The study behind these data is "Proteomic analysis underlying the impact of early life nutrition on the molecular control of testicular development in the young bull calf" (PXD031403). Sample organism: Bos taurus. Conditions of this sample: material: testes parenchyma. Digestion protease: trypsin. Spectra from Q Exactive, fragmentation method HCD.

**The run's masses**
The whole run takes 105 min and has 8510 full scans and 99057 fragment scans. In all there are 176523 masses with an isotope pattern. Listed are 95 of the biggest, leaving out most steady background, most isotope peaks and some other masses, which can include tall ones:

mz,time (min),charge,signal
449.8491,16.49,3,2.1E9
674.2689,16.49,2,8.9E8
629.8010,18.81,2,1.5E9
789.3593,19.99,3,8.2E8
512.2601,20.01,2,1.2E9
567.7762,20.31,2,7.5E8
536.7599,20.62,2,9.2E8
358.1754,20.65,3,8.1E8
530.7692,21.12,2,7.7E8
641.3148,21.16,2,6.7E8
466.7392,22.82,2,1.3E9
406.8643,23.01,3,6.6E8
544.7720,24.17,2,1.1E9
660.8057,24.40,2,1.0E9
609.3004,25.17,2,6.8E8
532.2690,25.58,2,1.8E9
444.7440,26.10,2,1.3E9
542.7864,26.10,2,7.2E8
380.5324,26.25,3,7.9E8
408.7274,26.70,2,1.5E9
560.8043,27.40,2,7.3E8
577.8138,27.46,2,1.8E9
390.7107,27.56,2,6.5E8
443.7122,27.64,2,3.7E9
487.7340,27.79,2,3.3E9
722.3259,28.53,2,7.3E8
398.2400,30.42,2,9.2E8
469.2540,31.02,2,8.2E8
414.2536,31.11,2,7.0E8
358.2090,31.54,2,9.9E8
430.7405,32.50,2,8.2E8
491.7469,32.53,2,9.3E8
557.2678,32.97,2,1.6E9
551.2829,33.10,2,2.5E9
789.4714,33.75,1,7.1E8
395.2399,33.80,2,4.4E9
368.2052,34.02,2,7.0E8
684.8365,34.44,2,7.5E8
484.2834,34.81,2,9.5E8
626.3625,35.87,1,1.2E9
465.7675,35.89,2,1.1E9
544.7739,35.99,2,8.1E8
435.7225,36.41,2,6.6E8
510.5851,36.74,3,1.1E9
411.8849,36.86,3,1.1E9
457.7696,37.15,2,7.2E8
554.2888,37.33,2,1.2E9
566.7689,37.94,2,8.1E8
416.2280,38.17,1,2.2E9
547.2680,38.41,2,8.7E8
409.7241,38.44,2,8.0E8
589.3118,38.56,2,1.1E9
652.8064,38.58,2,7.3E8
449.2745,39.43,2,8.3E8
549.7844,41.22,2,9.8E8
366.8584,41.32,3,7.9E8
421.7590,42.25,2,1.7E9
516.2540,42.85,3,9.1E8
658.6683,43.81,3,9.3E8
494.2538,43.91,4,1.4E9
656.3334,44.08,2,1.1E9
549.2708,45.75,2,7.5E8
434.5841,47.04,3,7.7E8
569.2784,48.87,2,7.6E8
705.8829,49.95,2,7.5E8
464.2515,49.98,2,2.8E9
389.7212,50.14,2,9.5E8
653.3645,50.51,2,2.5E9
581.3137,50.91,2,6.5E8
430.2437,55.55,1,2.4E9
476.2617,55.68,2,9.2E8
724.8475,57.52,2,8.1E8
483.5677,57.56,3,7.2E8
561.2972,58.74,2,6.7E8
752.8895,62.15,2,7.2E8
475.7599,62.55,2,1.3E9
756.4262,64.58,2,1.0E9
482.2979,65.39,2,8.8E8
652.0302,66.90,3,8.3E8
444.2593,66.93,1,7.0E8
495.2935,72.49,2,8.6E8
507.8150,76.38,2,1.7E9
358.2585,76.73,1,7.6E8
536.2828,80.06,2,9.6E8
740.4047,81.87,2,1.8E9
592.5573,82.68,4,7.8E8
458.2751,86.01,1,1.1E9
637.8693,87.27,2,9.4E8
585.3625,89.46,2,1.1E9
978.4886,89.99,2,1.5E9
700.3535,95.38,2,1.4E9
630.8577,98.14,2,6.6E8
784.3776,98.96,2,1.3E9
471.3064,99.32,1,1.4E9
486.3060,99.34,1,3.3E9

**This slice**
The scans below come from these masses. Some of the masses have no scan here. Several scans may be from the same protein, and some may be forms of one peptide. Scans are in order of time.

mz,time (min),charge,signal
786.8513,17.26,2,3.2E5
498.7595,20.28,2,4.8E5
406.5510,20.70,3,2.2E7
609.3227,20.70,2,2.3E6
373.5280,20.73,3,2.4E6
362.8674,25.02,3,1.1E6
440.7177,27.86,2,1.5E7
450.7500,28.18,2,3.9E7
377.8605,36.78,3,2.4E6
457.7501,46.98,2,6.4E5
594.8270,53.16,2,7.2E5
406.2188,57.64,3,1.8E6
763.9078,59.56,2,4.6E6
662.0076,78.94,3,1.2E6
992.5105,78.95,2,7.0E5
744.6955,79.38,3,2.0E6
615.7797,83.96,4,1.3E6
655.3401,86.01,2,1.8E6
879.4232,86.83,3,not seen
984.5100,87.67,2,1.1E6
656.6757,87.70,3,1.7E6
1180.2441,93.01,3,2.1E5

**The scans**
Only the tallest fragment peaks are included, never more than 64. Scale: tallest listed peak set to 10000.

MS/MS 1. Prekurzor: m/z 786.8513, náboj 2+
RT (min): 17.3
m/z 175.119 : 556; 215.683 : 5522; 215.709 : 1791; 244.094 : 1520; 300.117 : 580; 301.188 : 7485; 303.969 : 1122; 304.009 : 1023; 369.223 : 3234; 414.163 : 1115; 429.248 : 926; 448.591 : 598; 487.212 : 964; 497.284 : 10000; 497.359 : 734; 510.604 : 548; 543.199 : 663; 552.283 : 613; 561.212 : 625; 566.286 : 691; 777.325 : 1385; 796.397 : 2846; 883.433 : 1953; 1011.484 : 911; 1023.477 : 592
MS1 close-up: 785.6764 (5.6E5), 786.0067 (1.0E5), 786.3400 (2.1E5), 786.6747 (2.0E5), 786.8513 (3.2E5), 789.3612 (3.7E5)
Ion assignments: y4 (497.284); y7 (796.397); y8 (883.433); b2 (244.094); b4-H2O (414.163); y9 (1011.484); b5-H2O (543.199); b5 (561.212); int. PSD (300.117); y1 (175.119)
Peptide matches:
* DQSTEQSPSDPPQR selected as M+1 | very likely, 90%
Source protein: Deubiquitinating protein VCPIP1 (VCPIP1, E1BCH9)

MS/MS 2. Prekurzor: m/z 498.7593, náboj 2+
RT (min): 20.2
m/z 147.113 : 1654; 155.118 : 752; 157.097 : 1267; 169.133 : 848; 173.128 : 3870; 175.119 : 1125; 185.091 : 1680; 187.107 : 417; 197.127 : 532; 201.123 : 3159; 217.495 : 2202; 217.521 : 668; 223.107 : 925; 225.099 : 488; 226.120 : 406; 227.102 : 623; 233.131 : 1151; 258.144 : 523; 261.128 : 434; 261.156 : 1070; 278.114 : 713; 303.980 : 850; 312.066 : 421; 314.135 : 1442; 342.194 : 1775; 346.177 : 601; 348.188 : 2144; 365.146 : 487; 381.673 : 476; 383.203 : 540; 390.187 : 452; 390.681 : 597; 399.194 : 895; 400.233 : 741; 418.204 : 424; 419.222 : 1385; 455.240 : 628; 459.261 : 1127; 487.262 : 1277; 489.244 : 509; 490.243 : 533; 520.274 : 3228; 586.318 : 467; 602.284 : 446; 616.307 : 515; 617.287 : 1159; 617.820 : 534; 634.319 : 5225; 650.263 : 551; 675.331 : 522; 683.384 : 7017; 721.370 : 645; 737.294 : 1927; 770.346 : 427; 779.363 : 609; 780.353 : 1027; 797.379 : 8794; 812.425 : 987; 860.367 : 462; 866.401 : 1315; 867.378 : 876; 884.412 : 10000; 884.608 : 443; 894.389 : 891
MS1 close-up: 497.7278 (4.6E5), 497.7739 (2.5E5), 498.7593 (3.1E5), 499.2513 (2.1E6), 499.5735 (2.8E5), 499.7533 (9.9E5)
Ion assignments: y6 (683.384); y6++ (342.194); b2 (185.091); b3 (314.135); y4 (487.262); a2 (157.097); y1 (175.119); y7 (812.425); y3 (400.233); y8++ (455.240); y3-NH3 (383.203); prec-NH3++ (490.243)
Peptide matches:
* SPEPVSPQR | near certain, 99%
Source protein: Rab11 family-interacting protein 5 (RAB11FIP5, E1BNE5)
Probably co-isolated: LSYNTASNK (2+, m/z 499.25): y1 (147.113); b2 (201.123); y2 (261.156); y3 (348.188); y4 (419.222); y5 (520.274); y6 (634.319); y7 (797.379); y8 (884.412)

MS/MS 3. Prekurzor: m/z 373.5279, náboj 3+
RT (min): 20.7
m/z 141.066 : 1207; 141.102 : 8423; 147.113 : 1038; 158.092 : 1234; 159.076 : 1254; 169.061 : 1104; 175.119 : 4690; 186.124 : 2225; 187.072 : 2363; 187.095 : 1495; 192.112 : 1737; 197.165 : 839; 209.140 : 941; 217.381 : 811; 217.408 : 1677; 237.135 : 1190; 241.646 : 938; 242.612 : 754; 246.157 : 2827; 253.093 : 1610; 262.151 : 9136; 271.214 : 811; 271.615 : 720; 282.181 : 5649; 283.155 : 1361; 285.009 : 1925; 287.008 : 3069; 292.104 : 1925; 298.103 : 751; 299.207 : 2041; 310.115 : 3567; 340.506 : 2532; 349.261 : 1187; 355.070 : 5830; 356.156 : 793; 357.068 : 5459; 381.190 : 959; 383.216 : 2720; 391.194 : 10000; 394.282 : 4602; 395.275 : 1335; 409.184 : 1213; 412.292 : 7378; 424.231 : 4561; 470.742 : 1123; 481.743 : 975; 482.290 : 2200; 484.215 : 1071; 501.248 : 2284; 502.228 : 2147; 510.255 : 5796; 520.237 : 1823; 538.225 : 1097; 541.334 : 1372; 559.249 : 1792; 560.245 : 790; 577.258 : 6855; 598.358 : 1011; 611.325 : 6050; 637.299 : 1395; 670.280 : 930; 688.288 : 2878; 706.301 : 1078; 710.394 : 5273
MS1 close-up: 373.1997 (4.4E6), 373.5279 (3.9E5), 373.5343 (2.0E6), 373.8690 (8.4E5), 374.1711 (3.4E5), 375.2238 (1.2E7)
Ion assignments: y5 (611.325); y9++ (510.255); y6 (710.394); y1 (175.119); y7++ (424.231); int. GDH (310.115); y2 (246.157); y3 (383.216); y9+++ (340.506); y9-H2O++ (501.248); y4 (482.290); y3++ (192.112); b6 (637.299); y7+++ (283.155); y1-NH3 (158.092); b4 (409.184); y8++ (481.743); a4 (381.190); y4++ (241.646)
Peptide matches:
* VGDHVEVHAR | near certain, 99%
Source protein: Heat shock protein beta-6 (HSPB6, Q148F8)

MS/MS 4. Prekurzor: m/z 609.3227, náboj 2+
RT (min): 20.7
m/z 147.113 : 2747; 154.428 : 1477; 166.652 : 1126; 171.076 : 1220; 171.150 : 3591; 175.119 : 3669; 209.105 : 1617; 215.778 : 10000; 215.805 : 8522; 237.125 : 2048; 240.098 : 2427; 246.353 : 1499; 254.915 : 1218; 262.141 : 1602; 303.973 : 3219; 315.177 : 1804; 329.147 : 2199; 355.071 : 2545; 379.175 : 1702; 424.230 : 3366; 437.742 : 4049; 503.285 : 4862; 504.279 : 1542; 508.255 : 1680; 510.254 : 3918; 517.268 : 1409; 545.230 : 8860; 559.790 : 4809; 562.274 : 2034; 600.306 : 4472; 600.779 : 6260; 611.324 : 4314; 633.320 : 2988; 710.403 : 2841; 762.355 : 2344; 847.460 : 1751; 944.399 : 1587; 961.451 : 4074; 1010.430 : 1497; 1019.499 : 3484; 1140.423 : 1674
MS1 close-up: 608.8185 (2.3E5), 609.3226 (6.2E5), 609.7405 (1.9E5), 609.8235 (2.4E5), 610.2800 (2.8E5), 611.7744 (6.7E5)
Relative to scan 3, the neutral mass is about 99.07 Da heavier. Recurring here: that scan's y1, y5, y6, y7++ and y9++. Moved by the same mass: that scan's b4 to 508.255 (b5 here).
Ion assignments: y10++ (559.790); y5 (611.324); y9++ (510.254); y1 (175.119); a2 (171.150); y9 (1019.499); y7++ (424.230); y6 (710.403); y7 (847.460); b5 (508.255)
Peptide matches:
* VVGDHVEVHAR | near certain, 99%
Source protein: Heat shock protein beta-6 (HSPB6, Q148F8)

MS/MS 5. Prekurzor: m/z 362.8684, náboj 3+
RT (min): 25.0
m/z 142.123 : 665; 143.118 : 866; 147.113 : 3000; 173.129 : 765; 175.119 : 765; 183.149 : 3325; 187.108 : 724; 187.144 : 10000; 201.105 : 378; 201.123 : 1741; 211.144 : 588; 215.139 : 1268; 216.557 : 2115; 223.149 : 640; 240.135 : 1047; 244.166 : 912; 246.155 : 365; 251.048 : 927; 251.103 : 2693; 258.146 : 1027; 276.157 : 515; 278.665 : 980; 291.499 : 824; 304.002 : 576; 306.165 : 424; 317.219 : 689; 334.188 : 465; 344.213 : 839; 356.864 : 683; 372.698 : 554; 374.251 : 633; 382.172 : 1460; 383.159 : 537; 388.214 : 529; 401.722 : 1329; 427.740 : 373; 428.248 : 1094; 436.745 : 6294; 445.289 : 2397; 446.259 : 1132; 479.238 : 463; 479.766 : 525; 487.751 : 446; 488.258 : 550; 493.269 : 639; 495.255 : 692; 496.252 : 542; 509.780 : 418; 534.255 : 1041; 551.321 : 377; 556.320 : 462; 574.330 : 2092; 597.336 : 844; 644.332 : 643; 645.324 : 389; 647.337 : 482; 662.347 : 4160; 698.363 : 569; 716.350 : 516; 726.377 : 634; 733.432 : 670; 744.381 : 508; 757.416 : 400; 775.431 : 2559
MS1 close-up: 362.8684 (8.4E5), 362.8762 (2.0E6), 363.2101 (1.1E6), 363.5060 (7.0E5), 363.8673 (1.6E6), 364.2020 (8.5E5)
Ion assignments: y1 (147.113); y4 (445.289); y5 (574.330); b4-H2O (382.172); y7++ (401.722); y5-H2O++ (278.665); y6++ (344.213); b5-H2O (495.255); prec-H2O+++ (356.864); y4++ (223.149); y3 (374.251); b4-NH3 (383.159); y9++ (479.766); y5-H2O (556.320)
Peptide matches:
* QGVDIEAARK | near certain, 99%
Source protein: Protein phosphatase 1 regulatory subunit (PPP1R12A, A0A3Q1MLL6)

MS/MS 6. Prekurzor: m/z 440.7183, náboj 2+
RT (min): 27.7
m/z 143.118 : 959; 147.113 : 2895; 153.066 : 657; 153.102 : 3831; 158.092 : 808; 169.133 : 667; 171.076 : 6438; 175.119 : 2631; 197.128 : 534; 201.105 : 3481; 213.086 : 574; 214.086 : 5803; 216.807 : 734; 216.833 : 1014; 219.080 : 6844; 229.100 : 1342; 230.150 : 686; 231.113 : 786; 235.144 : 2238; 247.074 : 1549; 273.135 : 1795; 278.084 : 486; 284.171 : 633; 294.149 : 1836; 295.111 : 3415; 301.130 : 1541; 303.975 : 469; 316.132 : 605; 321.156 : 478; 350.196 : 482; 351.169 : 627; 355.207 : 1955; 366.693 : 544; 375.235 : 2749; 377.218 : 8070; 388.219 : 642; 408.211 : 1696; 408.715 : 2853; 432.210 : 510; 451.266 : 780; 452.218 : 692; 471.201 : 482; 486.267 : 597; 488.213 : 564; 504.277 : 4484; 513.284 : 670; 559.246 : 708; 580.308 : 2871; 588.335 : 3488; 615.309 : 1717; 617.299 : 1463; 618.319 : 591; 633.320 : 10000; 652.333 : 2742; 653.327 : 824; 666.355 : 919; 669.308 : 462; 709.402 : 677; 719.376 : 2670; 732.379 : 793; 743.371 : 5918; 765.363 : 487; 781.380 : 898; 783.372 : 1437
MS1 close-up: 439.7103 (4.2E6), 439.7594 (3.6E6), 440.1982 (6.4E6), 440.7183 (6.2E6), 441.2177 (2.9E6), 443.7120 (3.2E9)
Ion assignments: y6-CH4SO (588.335); a2 (201.105); y1 (147.113); prec-CH4SO++ (408.715); y6 (652.333); y7-CH4SO (719.376); y2 (294.149); y7 (783.372); b2 (229.100); y4 (452.218); y2-CH4SO (230.150); y4-CH4SO (388.219); y3 (351.169); b3 (316.132); y7-H2O (765.363)
Peptide matches:
* PMSLTGM(+15.99)K | very likely, 90%
Source protein: Alpha-2-antiplasmin (SERPINF2, P28800)

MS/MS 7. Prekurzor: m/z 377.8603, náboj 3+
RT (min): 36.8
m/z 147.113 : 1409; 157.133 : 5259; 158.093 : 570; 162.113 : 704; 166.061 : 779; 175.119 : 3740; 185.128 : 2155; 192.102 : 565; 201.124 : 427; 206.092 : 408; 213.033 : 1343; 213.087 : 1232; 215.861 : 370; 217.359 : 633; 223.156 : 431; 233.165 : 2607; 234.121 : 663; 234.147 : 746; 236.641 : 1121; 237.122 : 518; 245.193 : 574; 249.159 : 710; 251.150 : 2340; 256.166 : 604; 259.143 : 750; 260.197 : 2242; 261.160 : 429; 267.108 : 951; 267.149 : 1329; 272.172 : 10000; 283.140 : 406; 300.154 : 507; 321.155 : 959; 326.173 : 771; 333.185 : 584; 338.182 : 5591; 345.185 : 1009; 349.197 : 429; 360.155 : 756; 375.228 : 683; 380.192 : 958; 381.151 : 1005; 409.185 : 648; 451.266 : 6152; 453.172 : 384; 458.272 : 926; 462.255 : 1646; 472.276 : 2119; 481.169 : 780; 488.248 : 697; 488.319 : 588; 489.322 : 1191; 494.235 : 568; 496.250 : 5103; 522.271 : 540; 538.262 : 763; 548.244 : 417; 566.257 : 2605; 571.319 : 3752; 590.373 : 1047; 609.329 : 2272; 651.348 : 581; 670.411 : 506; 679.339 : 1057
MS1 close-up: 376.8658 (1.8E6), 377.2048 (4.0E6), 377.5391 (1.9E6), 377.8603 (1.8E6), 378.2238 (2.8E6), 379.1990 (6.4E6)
Ion assignments: y2 (260.197); y4 (472.276); y1 (147.113); y4++ (236.641); b4-H2O (380.192); y3 (375.228); b3-H2O (283.140)
Peptide matches:
* GDKPFDPDLK | very likely, 90%
Source protein: Alpha-2-antiplasmin (SERPINF2, P28800)

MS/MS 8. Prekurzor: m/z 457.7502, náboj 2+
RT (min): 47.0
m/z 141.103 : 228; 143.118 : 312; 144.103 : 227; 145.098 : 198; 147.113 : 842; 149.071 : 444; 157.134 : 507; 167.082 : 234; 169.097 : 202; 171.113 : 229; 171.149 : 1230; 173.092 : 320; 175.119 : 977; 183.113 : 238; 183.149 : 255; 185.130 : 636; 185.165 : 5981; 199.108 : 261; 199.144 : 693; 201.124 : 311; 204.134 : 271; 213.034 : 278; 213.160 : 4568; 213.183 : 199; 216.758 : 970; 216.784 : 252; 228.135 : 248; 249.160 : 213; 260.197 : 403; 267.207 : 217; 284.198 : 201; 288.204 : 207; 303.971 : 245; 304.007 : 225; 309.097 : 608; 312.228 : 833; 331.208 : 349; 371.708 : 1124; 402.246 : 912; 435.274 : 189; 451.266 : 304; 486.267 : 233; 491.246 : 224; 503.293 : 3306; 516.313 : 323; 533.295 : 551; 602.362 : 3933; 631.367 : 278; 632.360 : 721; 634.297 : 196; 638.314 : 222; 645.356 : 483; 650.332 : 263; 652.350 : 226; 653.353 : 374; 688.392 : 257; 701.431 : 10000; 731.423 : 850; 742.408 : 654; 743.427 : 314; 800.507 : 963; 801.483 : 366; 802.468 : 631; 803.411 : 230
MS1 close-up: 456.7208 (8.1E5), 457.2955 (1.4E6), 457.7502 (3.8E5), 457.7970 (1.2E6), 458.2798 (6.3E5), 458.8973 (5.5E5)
Ion assignments: y6++ (371.708); y1 (175.119); y6 (742.408); y5 (645.356); y4 (516.313); b2 (173.092); y2 (288.204); a2 (145.098)
Peptide matches:
* ATPEDLIR | very likely, 90%
Source protein: Spindle and centriole-associated protein 1 (SPICE1, Q2T9X8)

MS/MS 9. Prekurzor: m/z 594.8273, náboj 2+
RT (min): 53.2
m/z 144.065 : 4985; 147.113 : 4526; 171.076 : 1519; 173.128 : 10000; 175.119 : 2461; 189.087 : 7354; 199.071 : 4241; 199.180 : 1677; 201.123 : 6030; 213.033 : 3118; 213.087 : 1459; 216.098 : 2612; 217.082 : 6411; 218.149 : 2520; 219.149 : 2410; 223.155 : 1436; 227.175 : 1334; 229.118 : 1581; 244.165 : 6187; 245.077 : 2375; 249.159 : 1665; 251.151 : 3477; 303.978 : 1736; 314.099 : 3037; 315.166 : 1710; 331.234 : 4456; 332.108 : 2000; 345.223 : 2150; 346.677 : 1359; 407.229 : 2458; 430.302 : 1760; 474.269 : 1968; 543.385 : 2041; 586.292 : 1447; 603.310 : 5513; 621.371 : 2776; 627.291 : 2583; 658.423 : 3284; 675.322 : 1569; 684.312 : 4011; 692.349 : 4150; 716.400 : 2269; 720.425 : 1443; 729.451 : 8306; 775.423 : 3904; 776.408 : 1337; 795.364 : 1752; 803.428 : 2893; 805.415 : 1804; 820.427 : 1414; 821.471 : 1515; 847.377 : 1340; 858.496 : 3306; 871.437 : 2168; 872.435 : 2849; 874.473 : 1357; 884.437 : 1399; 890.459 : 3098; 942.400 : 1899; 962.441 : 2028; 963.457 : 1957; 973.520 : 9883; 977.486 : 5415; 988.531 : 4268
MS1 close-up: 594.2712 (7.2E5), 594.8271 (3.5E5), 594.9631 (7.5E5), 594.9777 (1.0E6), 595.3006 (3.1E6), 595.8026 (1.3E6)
Ion assignments: a2 (173.128); b2 (201.123); y1 (147.113); y3 (331.234); y9 (988.531); y2 (218.149); y4 (430.302)
Peptide matches:
* SIKADDEVIAK | likely, 70%
Source protein: a variant or close relative of Mitochondrial proton/calcium exchanger protein (LETM1, Q0VCA3), if the peptide is right
Probably co-isolated: M(+15.99)RPPEGYDTVTLYPK (3+, m/z 594.96): y2 (244.165); y3 (407.229); b5 (627.291); b6 (684.312); y6 (720.425); y7 (821.471); b7 (847.377)

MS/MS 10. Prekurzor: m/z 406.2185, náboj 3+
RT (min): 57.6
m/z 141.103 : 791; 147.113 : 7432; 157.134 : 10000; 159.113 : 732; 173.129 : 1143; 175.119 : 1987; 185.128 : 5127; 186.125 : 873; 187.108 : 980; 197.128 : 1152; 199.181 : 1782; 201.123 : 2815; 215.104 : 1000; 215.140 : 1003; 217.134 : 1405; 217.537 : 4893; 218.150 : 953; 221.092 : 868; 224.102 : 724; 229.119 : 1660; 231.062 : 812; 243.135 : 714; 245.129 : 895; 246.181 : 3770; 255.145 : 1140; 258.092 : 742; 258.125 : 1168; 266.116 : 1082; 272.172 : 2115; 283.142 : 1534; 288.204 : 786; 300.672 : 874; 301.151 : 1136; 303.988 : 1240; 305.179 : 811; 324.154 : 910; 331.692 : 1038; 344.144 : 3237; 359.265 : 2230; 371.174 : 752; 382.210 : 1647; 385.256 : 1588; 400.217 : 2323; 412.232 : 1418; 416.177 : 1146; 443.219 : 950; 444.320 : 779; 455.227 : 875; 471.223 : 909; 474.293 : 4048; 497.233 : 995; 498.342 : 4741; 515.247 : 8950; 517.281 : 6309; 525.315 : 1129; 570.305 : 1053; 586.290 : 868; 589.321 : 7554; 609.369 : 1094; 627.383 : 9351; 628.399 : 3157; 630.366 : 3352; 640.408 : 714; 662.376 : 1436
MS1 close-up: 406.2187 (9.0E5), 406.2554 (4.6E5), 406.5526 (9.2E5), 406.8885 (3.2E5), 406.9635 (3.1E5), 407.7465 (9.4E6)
Ion assignments: b5 (515.247); y5 (589.321); y1 (147.113); y4 (474.293); y2 (246.181); int. DID (344.144); b4 (400.217); y3 (359.265); b4-H2O (382.210); b3-H2O (283.142); b5++ (258.125); b3 (301.151); b5-H2O (497.233)
Peptide matches:
* DGKVDIDDLVK | near certain, 99%
Source protein: Mitochondrial proton/calcium exchanger protein (LETM1, Q0VCA3)

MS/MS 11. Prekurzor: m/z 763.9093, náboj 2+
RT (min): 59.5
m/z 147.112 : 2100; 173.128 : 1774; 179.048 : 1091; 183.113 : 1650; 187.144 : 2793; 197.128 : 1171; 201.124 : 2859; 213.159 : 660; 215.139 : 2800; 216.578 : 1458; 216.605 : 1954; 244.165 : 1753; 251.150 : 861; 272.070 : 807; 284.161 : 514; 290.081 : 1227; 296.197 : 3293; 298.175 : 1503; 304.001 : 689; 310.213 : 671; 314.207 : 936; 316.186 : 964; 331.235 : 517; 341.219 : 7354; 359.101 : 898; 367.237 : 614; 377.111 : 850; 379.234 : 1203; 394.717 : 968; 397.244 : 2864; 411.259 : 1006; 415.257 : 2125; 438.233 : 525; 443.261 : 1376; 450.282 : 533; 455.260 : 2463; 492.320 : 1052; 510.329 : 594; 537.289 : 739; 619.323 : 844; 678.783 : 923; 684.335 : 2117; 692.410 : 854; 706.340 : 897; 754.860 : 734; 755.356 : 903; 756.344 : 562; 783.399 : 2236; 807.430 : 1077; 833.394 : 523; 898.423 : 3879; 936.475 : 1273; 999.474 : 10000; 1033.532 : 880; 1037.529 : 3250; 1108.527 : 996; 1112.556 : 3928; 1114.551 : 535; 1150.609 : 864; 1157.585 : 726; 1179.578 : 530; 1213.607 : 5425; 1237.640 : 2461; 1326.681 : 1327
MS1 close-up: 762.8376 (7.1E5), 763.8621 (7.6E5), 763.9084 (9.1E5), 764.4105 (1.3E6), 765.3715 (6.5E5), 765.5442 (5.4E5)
Ion assignments: y9 (999.474); y3 (341.219); y11 (1213.607); y10 (1112.556); y8 (898.423); b3-H2O (296.197); b4-H2O (397.244); b2 (201.124); int. TI (215.139); int. TI-CO (187.144); y4 (455.260); y7 (783.399); b4 (415.257); y6 (684.335); y1 (147.112); a2 (173.128); y2 (244.165); b2-H2O (183.113); int. TIT-H2O (298.175); y12 (1326.681); int. TI-H2O (197.128); int. TIT (316.186); b3 (314.207); b5-H2O (510.329); y4-NH3 (438.233)
Peptide matches:
* VTITLTDVNDNPPK | near certain, 99%
Source protein: Cadherin 11 (CDH11, A2VDQ6)

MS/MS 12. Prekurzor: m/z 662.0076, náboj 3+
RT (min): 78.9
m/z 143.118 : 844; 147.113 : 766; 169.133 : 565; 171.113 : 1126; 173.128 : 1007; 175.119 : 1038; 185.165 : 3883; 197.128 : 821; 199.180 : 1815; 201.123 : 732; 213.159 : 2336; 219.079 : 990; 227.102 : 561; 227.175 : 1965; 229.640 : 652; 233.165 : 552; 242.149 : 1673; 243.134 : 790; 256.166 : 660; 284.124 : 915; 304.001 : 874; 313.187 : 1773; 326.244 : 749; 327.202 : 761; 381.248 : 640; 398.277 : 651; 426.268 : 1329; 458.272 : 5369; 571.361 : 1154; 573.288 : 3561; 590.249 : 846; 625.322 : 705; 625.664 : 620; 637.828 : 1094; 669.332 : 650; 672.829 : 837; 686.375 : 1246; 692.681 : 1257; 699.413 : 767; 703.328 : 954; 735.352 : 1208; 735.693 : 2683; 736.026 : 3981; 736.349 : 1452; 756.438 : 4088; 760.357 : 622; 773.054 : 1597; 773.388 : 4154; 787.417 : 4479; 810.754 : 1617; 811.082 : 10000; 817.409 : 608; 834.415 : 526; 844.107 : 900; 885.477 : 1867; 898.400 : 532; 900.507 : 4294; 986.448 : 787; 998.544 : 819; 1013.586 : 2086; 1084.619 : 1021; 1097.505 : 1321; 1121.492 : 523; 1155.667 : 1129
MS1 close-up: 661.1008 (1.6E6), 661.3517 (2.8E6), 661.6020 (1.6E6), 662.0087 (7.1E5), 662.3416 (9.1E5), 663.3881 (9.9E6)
Ion assignments: y4 (458.272); y7 (756.438); y8 (885.477); y5 (571.361); y1 (175.119); b2 (219.079); b6 (703.328); b5 (590.249); b9 (986.448); y6 (699.413); y4++ (229.640); b7 (760.357)
Peptide matches:
* AM(+15.99)IEEIGPELEGQIPVSR | near certain, 99%
Source protein: MHC class II DM alpha-chain (BoLA-DMA, Q30261)

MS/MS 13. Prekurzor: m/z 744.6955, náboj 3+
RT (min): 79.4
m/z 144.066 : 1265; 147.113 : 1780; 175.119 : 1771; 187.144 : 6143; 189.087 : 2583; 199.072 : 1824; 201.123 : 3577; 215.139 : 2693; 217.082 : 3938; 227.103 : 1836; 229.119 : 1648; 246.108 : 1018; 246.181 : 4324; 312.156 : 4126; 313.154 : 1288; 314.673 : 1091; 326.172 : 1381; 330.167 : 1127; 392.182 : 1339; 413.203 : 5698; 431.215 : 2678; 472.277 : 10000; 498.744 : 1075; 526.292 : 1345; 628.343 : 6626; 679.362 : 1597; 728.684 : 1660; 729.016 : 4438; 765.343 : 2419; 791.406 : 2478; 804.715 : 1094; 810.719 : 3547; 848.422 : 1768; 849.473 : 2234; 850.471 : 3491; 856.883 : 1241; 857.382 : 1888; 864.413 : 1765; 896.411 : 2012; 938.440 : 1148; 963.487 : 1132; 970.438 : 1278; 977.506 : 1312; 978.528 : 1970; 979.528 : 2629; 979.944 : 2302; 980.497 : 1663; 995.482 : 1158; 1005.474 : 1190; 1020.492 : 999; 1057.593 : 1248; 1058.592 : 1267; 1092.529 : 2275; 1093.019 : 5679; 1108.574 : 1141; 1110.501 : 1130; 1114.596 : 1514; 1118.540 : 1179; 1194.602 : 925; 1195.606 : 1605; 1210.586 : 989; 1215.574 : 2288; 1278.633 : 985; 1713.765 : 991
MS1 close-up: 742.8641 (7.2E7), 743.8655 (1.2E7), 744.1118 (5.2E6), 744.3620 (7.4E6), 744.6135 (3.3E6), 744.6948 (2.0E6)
Ion assignments: y6 (628.343); a2 (201.123); y7 (791.406); y1 (175.119); b2 (229.119); b3 (392.182); y8 (938.440); y6++ (314.673)
Peptide matches:
* DLYANTVLSGGTTM(+15.99)YPGIADR selected as M+1 | very likely, 90%
Source protein: Actin, cytoplasmic 2 (ACTG1, P63258) (or a close relative)

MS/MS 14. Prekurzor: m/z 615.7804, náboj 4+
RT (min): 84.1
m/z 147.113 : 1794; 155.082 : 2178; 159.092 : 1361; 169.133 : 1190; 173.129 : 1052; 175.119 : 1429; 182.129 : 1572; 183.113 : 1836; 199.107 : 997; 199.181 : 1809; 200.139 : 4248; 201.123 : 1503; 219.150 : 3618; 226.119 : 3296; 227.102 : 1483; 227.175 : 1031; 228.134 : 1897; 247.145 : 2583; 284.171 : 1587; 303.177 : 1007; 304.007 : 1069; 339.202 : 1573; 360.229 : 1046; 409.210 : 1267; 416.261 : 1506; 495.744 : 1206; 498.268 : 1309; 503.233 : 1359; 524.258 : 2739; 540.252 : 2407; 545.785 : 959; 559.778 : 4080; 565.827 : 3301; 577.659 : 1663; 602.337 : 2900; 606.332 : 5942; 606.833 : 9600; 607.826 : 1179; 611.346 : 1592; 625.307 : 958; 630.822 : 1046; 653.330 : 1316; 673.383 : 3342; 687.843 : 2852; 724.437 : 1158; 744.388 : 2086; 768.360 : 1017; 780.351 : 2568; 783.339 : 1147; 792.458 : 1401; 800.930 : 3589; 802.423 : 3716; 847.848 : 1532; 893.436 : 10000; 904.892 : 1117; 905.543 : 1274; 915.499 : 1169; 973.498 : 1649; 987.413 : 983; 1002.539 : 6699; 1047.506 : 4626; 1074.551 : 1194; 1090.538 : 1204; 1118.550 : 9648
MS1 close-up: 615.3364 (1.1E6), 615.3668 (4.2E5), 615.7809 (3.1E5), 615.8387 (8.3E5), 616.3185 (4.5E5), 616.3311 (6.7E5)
Ion assignments: y4 (540.252); y1 (147.113); imm(W) (159.092); y5 (653.330); y3 (409.210); y6 (768.360); y17++ (987.413)
Peptide matches:
* LPEFADWAHQHGDTSDIMFDK | very likely, 90%
Source protein: MHC class II DM alpha-chain (BoLA-DMA, Q30261)

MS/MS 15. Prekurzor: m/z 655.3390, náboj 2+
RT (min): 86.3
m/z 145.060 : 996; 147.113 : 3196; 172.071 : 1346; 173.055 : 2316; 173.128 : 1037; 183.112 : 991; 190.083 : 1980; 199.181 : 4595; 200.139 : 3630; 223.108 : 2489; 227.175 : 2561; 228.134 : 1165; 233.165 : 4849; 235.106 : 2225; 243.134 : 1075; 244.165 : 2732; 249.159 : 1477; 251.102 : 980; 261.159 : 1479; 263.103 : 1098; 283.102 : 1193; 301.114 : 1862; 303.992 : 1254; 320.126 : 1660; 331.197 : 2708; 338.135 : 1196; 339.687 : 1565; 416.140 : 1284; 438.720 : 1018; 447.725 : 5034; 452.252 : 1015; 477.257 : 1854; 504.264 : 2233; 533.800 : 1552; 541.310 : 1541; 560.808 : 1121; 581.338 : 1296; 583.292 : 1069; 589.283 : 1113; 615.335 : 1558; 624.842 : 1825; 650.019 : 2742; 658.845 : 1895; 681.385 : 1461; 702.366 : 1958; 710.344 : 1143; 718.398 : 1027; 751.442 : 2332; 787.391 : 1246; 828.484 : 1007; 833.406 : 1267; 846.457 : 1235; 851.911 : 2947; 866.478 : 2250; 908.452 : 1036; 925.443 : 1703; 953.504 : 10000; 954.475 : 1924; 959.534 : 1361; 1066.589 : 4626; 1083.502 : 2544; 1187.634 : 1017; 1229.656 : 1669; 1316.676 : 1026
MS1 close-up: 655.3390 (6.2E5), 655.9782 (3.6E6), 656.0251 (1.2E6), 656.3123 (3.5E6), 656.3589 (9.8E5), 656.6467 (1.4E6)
Ion assignments: a2 (199.181); y1 (147.113); b2 (227.175); y9 (1083.502); y6-H2O++ (339.687); y5 (583.292); y4 (452.252)
Peptide matches:
* LLEEEIMAFSK | very likely, 90%
Source protein: Septin-10 (SEPTIN10, Q2KJB1)

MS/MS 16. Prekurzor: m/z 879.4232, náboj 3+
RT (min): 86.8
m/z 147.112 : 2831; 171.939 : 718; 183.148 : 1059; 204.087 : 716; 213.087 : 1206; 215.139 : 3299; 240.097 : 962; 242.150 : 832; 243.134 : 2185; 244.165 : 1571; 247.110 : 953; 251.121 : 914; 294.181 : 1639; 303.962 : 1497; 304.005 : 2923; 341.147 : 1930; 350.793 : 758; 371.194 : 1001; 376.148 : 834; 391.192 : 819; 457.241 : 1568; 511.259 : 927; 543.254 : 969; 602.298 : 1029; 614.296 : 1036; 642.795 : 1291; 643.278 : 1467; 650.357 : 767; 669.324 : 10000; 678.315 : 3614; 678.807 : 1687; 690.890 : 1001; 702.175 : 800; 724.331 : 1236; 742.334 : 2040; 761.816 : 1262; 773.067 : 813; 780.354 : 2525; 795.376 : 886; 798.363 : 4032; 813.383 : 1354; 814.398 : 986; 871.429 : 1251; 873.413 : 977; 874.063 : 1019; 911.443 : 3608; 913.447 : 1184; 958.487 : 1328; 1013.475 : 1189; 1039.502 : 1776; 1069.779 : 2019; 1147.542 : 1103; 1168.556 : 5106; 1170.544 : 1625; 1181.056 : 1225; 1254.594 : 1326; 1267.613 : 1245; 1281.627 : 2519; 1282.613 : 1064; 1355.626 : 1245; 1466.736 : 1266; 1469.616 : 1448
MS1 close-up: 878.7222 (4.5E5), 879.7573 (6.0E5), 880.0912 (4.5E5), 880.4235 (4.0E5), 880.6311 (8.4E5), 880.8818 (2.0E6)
Ion assignments: y5 (669.324); y9 (1168.556); y6 (798.363); y7 (911.443); a2 (215.139); y1 (147.112); y6-H2O (780.354); y10 (1281.627); b2 (243.134); b8 (742.334); y8 (1039.502); y2 (294.181); b12 (1170.544); y3 (457.241); b7 (643.278); b9 (813.383); y12 (1466.736); b14 (1355.626); b8-H2O (724.331); int. PD (213.087); int. LEQ (371.194); prec-H2O+++ (873.413); y8-H2O++ (511.259); b9-H2O (795.376); int. PDY (376.148); int. QL (242.150)
Peptide matches:
* IEGGN(+0.98)GNVATQQNALEQLEPDYFK | likely, 75%
* IEGGNGN(+0.98)VATQQNALEQLEPDYFK | long shot, 20%
The doubt is over which residue is modified.
Source protein: Receptor-binding cancer antigen expressed on SiSo cells (EBAG9, Q0P578)

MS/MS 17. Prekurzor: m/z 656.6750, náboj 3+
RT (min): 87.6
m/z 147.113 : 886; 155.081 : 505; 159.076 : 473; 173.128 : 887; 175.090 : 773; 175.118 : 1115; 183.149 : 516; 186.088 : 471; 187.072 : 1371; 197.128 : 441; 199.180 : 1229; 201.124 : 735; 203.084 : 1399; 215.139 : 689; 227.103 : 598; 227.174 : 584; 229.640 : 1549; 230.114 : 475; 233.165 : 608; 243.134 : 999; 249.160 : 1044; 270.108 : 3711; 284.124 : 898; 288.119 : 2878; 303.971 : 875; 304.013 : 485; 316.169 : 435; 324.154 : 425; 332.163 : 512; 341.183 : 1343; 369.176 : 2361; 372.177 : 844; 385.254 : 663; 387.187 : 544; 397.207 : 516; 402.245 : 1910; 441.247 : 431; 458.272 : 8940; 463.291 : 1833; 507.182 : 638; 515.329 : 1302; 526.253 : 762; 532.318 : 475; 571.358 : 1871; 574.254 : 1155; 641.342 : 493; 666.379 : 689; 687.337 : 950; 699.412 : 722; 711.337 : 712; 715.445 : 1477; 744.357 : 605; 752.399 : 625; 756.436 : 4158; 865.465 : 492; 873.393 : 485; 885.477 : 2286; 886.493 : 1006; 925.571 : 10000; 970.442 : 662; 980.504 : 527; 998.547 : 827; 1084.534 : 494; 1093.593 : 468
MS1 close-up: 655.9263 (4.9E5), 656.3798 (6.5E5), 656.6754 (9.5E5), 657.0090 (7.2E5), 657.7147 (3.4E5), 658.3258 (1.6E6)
Compared with scan 12, this peptide measures about 16.00 Da lighter. Shared peaks include that scan's y1, y4, y4++, y5, y6, y7 and y8. Moved by the same mass: scan 12's b2 to 203.084, b5 to 574.254, b6 to 687.337, b7 to 744.357, b9 to 970.442.
Ion assignments: y4 (458.272); y7 (756.436); y8 (885.477); y5 (571.358); y4++ (229.640); b2 (203.084); b5 (574.254); y1 (175.118); b6 (687.337); int. GPE (284.124); int. IEE (372.177); a2 (175.090); int. PELEG (526.253); y6 (699.412); b9 (970.442); b7 (744.357); int. EIGP (397.207); y12++ (641.342); b3 (316.169); y4-NH3 (441.247)
Peptide matches:
* AMIEEIGPELEGQIPVSR | near certain, 99%
Source protein: MHC class II DM alpha-chain (BoLA-DMA, Q30261)

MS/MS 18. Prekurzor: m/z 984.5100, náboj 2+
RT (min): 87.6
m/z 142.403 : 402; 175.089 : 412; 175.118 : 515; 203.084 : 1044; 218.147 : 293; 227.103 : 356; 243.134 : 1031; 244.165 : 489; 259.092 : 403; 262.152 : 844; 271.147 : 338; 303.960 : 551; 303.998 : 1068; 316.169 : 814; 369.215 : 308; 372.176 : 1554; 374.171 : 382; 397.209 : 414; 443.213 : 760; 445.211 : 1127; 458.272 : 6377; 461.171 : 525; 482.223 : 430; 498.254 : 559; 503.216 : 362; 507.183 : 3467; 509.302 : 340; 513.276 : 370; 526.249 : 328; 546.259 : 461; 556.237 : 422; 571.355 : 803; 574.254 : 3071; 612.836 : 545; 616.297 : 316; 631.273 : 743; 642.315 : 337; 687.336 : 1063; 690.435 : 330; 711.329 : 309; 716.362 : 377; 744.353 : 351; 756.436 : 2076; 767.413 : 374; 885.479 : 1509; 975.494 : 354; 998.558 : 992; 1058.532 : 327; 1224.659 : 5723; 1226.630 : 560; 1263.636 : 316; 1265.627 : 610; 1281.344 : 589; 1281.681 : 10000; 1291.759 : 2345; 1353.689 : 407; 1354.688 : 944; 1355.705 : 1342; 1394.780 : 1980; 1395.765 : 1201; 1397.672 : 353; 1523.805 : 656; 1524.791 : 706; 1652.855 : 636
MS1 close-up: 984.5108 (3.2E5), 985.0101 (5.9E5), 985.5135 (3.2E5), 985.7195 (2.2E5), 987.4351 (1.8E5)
The same neutral mass as scan 17, at another charge and at about the same time. Shared peaks include that scan's b5, b6, b7, y1, y4, y5, y7 and y8.
Ion assignments: y12 (1281.681); y4 (458.272); y11 (1224.659); b5 (574.254); y7 (756.436); y13 (1394.780); int. IEE (372.176); y8 (885.479); b4 (445.211); b6 (687.336); b2 (203.084); int. IE (243.134); y9 (998.558); y2 (262.152); b3 (316.169); y5 (571.355); y14 (1523.805); y15 (1652.855); y11++ (612.836); y1 (175.118); a5 (546.259); b5-H2O (556.237); int. EIGP (397.209); a2 (175.089); int. EE (259.092); int. MIE (374.171); a7 (716.362); int. MIEE (503.216); int. PE (227.103); prec-H2O++ (975.494); b13 (1397.672); b7 (744.353); int. PELEG (526.249)
Peptide matches:
* AMIEEIGPELEGQIPVSR | near certain, 99%
Source protein: MHC class II DM alpha-chain (BoLA-DMA, Q30261)

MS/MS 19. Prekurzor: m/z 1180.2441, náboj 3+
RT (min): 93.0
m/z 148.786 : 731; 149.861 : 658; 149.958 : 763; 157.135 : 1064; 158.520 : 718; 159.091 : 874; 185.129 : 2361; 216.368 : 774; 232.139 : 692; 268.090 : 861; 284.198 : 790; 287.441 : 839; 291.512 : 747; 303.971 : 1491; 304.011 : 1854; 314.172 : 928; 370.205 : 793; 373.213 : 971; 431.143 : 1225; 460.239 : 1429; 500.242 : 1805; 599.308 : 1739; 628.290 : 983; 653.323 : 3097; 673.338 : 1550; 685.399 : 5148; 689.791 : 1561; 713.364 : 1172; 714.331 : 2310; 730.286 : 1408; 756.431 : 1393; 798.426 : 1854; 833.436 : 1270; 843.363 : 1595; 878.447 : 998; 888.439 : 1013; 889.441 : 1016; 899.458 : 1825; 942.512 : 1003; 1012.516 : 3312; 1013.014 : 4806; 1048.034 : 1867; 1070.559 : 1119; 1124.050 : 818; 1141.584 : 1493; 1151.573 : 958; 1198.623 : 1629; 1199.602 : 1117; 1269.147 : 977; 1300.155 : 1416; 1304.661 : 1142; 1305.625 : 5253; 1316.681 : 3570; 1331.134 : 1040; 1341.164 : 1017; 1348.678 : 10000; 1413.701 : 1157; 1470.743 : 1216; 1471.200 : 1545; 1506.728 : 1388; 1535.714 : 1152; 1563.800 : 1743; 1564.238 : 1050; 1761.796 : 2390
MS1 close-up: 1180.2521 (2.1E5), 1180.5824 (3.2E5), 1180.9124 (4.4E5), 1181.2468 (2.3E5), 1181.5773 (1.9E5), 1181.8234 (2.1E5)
Ion assignments: y25++ (1348.678); y7 (685.399); y19++ isotope (1013.014); y25-CH4SO++ (1316.681); y19++ (1012.516); b2 (185.129); b7 (714.331); y20++ (1048.034); y15 (1563.800); b6 (599.308); y12 (1198.623); b8 (843.363); int. PPM(+15.99)FLA (673.338); y24++ (1300.155); y8 (756.431); int. EDAD (431.143); y11 (1070.559); a2 (157.135); y8-NH3++ (370.205); b3 (284.198); y2 (232.139)
Peptide matches:
* IAVEDADEPPM(+15.99)FLAPSYIHEVQENAAPGTVVGR | very likely, 90%
Source protein: Cadherin 11 (CDH11, A2VDQ6)

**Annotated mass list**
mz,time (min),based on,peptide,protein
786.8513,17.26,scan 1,DQSTEQSPSDPPQR selected as M+1,VCPIP1
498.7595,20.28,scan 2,SPEPVSPQR,RAB11FIP5
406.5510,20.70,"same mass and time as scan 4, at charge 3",VVGDHVEVHAR,HSPB6
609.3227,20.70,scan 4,VVGDHVEVHAR,HSPB6
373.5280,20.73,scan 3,VGDHVEVHAR,HSPB6
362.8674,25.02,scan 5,QGVDIEAARK,PPP1R12A
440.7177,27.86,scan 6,PMSLTGM(+15.99)K,SERPINF2
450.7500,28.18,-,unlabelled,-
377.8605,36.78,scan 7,GDKPFDPDLK,SERPINF2
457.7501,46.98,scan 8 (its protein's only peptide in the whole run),ATPEDLIR,SPICE1 (rests on one peptide)
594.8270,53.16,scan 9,SIKADDEVIAK (uncertain),"a variant or close relative of LETM1, if the peptide is right"
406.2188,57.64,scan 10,DGKVDIDDLVK,LETM1
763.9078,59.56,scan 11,VTITLTDVNDNPPK,CDH11
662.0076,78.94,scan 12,AM(+15.99)IEEIGPELEGQIPVSR,BoLA-DMA
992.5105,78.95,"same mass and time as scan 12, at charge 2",AM(+15.99)IEEIGPELEGQIPVSR,BoLA-DMA
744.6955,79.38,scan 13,DLYANTVLSGGTTM(+15.99)YPGIADR selected as M+1,ACTG1 (or a close relative)
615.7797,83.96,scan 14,LPEFADWAHQHGDTSDIMFDK,BoLA-DMA
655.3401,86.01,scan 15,LLEEEIMAFSK,SEPTIN10
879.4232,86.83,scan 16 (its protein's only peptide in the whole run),IEGGN(+0.98)GNVATQQNALEQLEPDYFK (site uncertain),EBAG9 (rests on one peptide)
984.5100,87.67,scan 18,AMIEEIGPELEGQIPVSR,BoLA-DMA
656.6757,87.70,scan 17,AMIEEIGPELEGQIPVSR,BoLA-DMA
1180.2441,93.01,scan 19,IAVEDADEPPM(+15.99)FLAPSYIHEVQENAAPGTVVGR,CDH11

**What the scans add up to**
- Scans 3 and 4: 2 peptides of Heat shock protein beta-6 (HSPB6, Q148F8). These scans cover residues 92-102 of its 164 residues.
- Scans 6 and 7: 2 peptides of Alpha-2-antiplasmin (SERPINF2, P28800). These scans cover residues 191-198 and 467-476 of its 492 residues.
- Scans 11 and 19: 2 peptides of Cadherin 11 (CDH11, A2VDQ6). These scans cover residues 254-267 and 372-404 of its 796 residues.
- Scans 12, 14, 17 and 18: 2 peptides of MHC class II DM alpha-chain (BoLA-DMA, Q30261). These scans cover residues 82-102 and 107-124 of its 260 residues.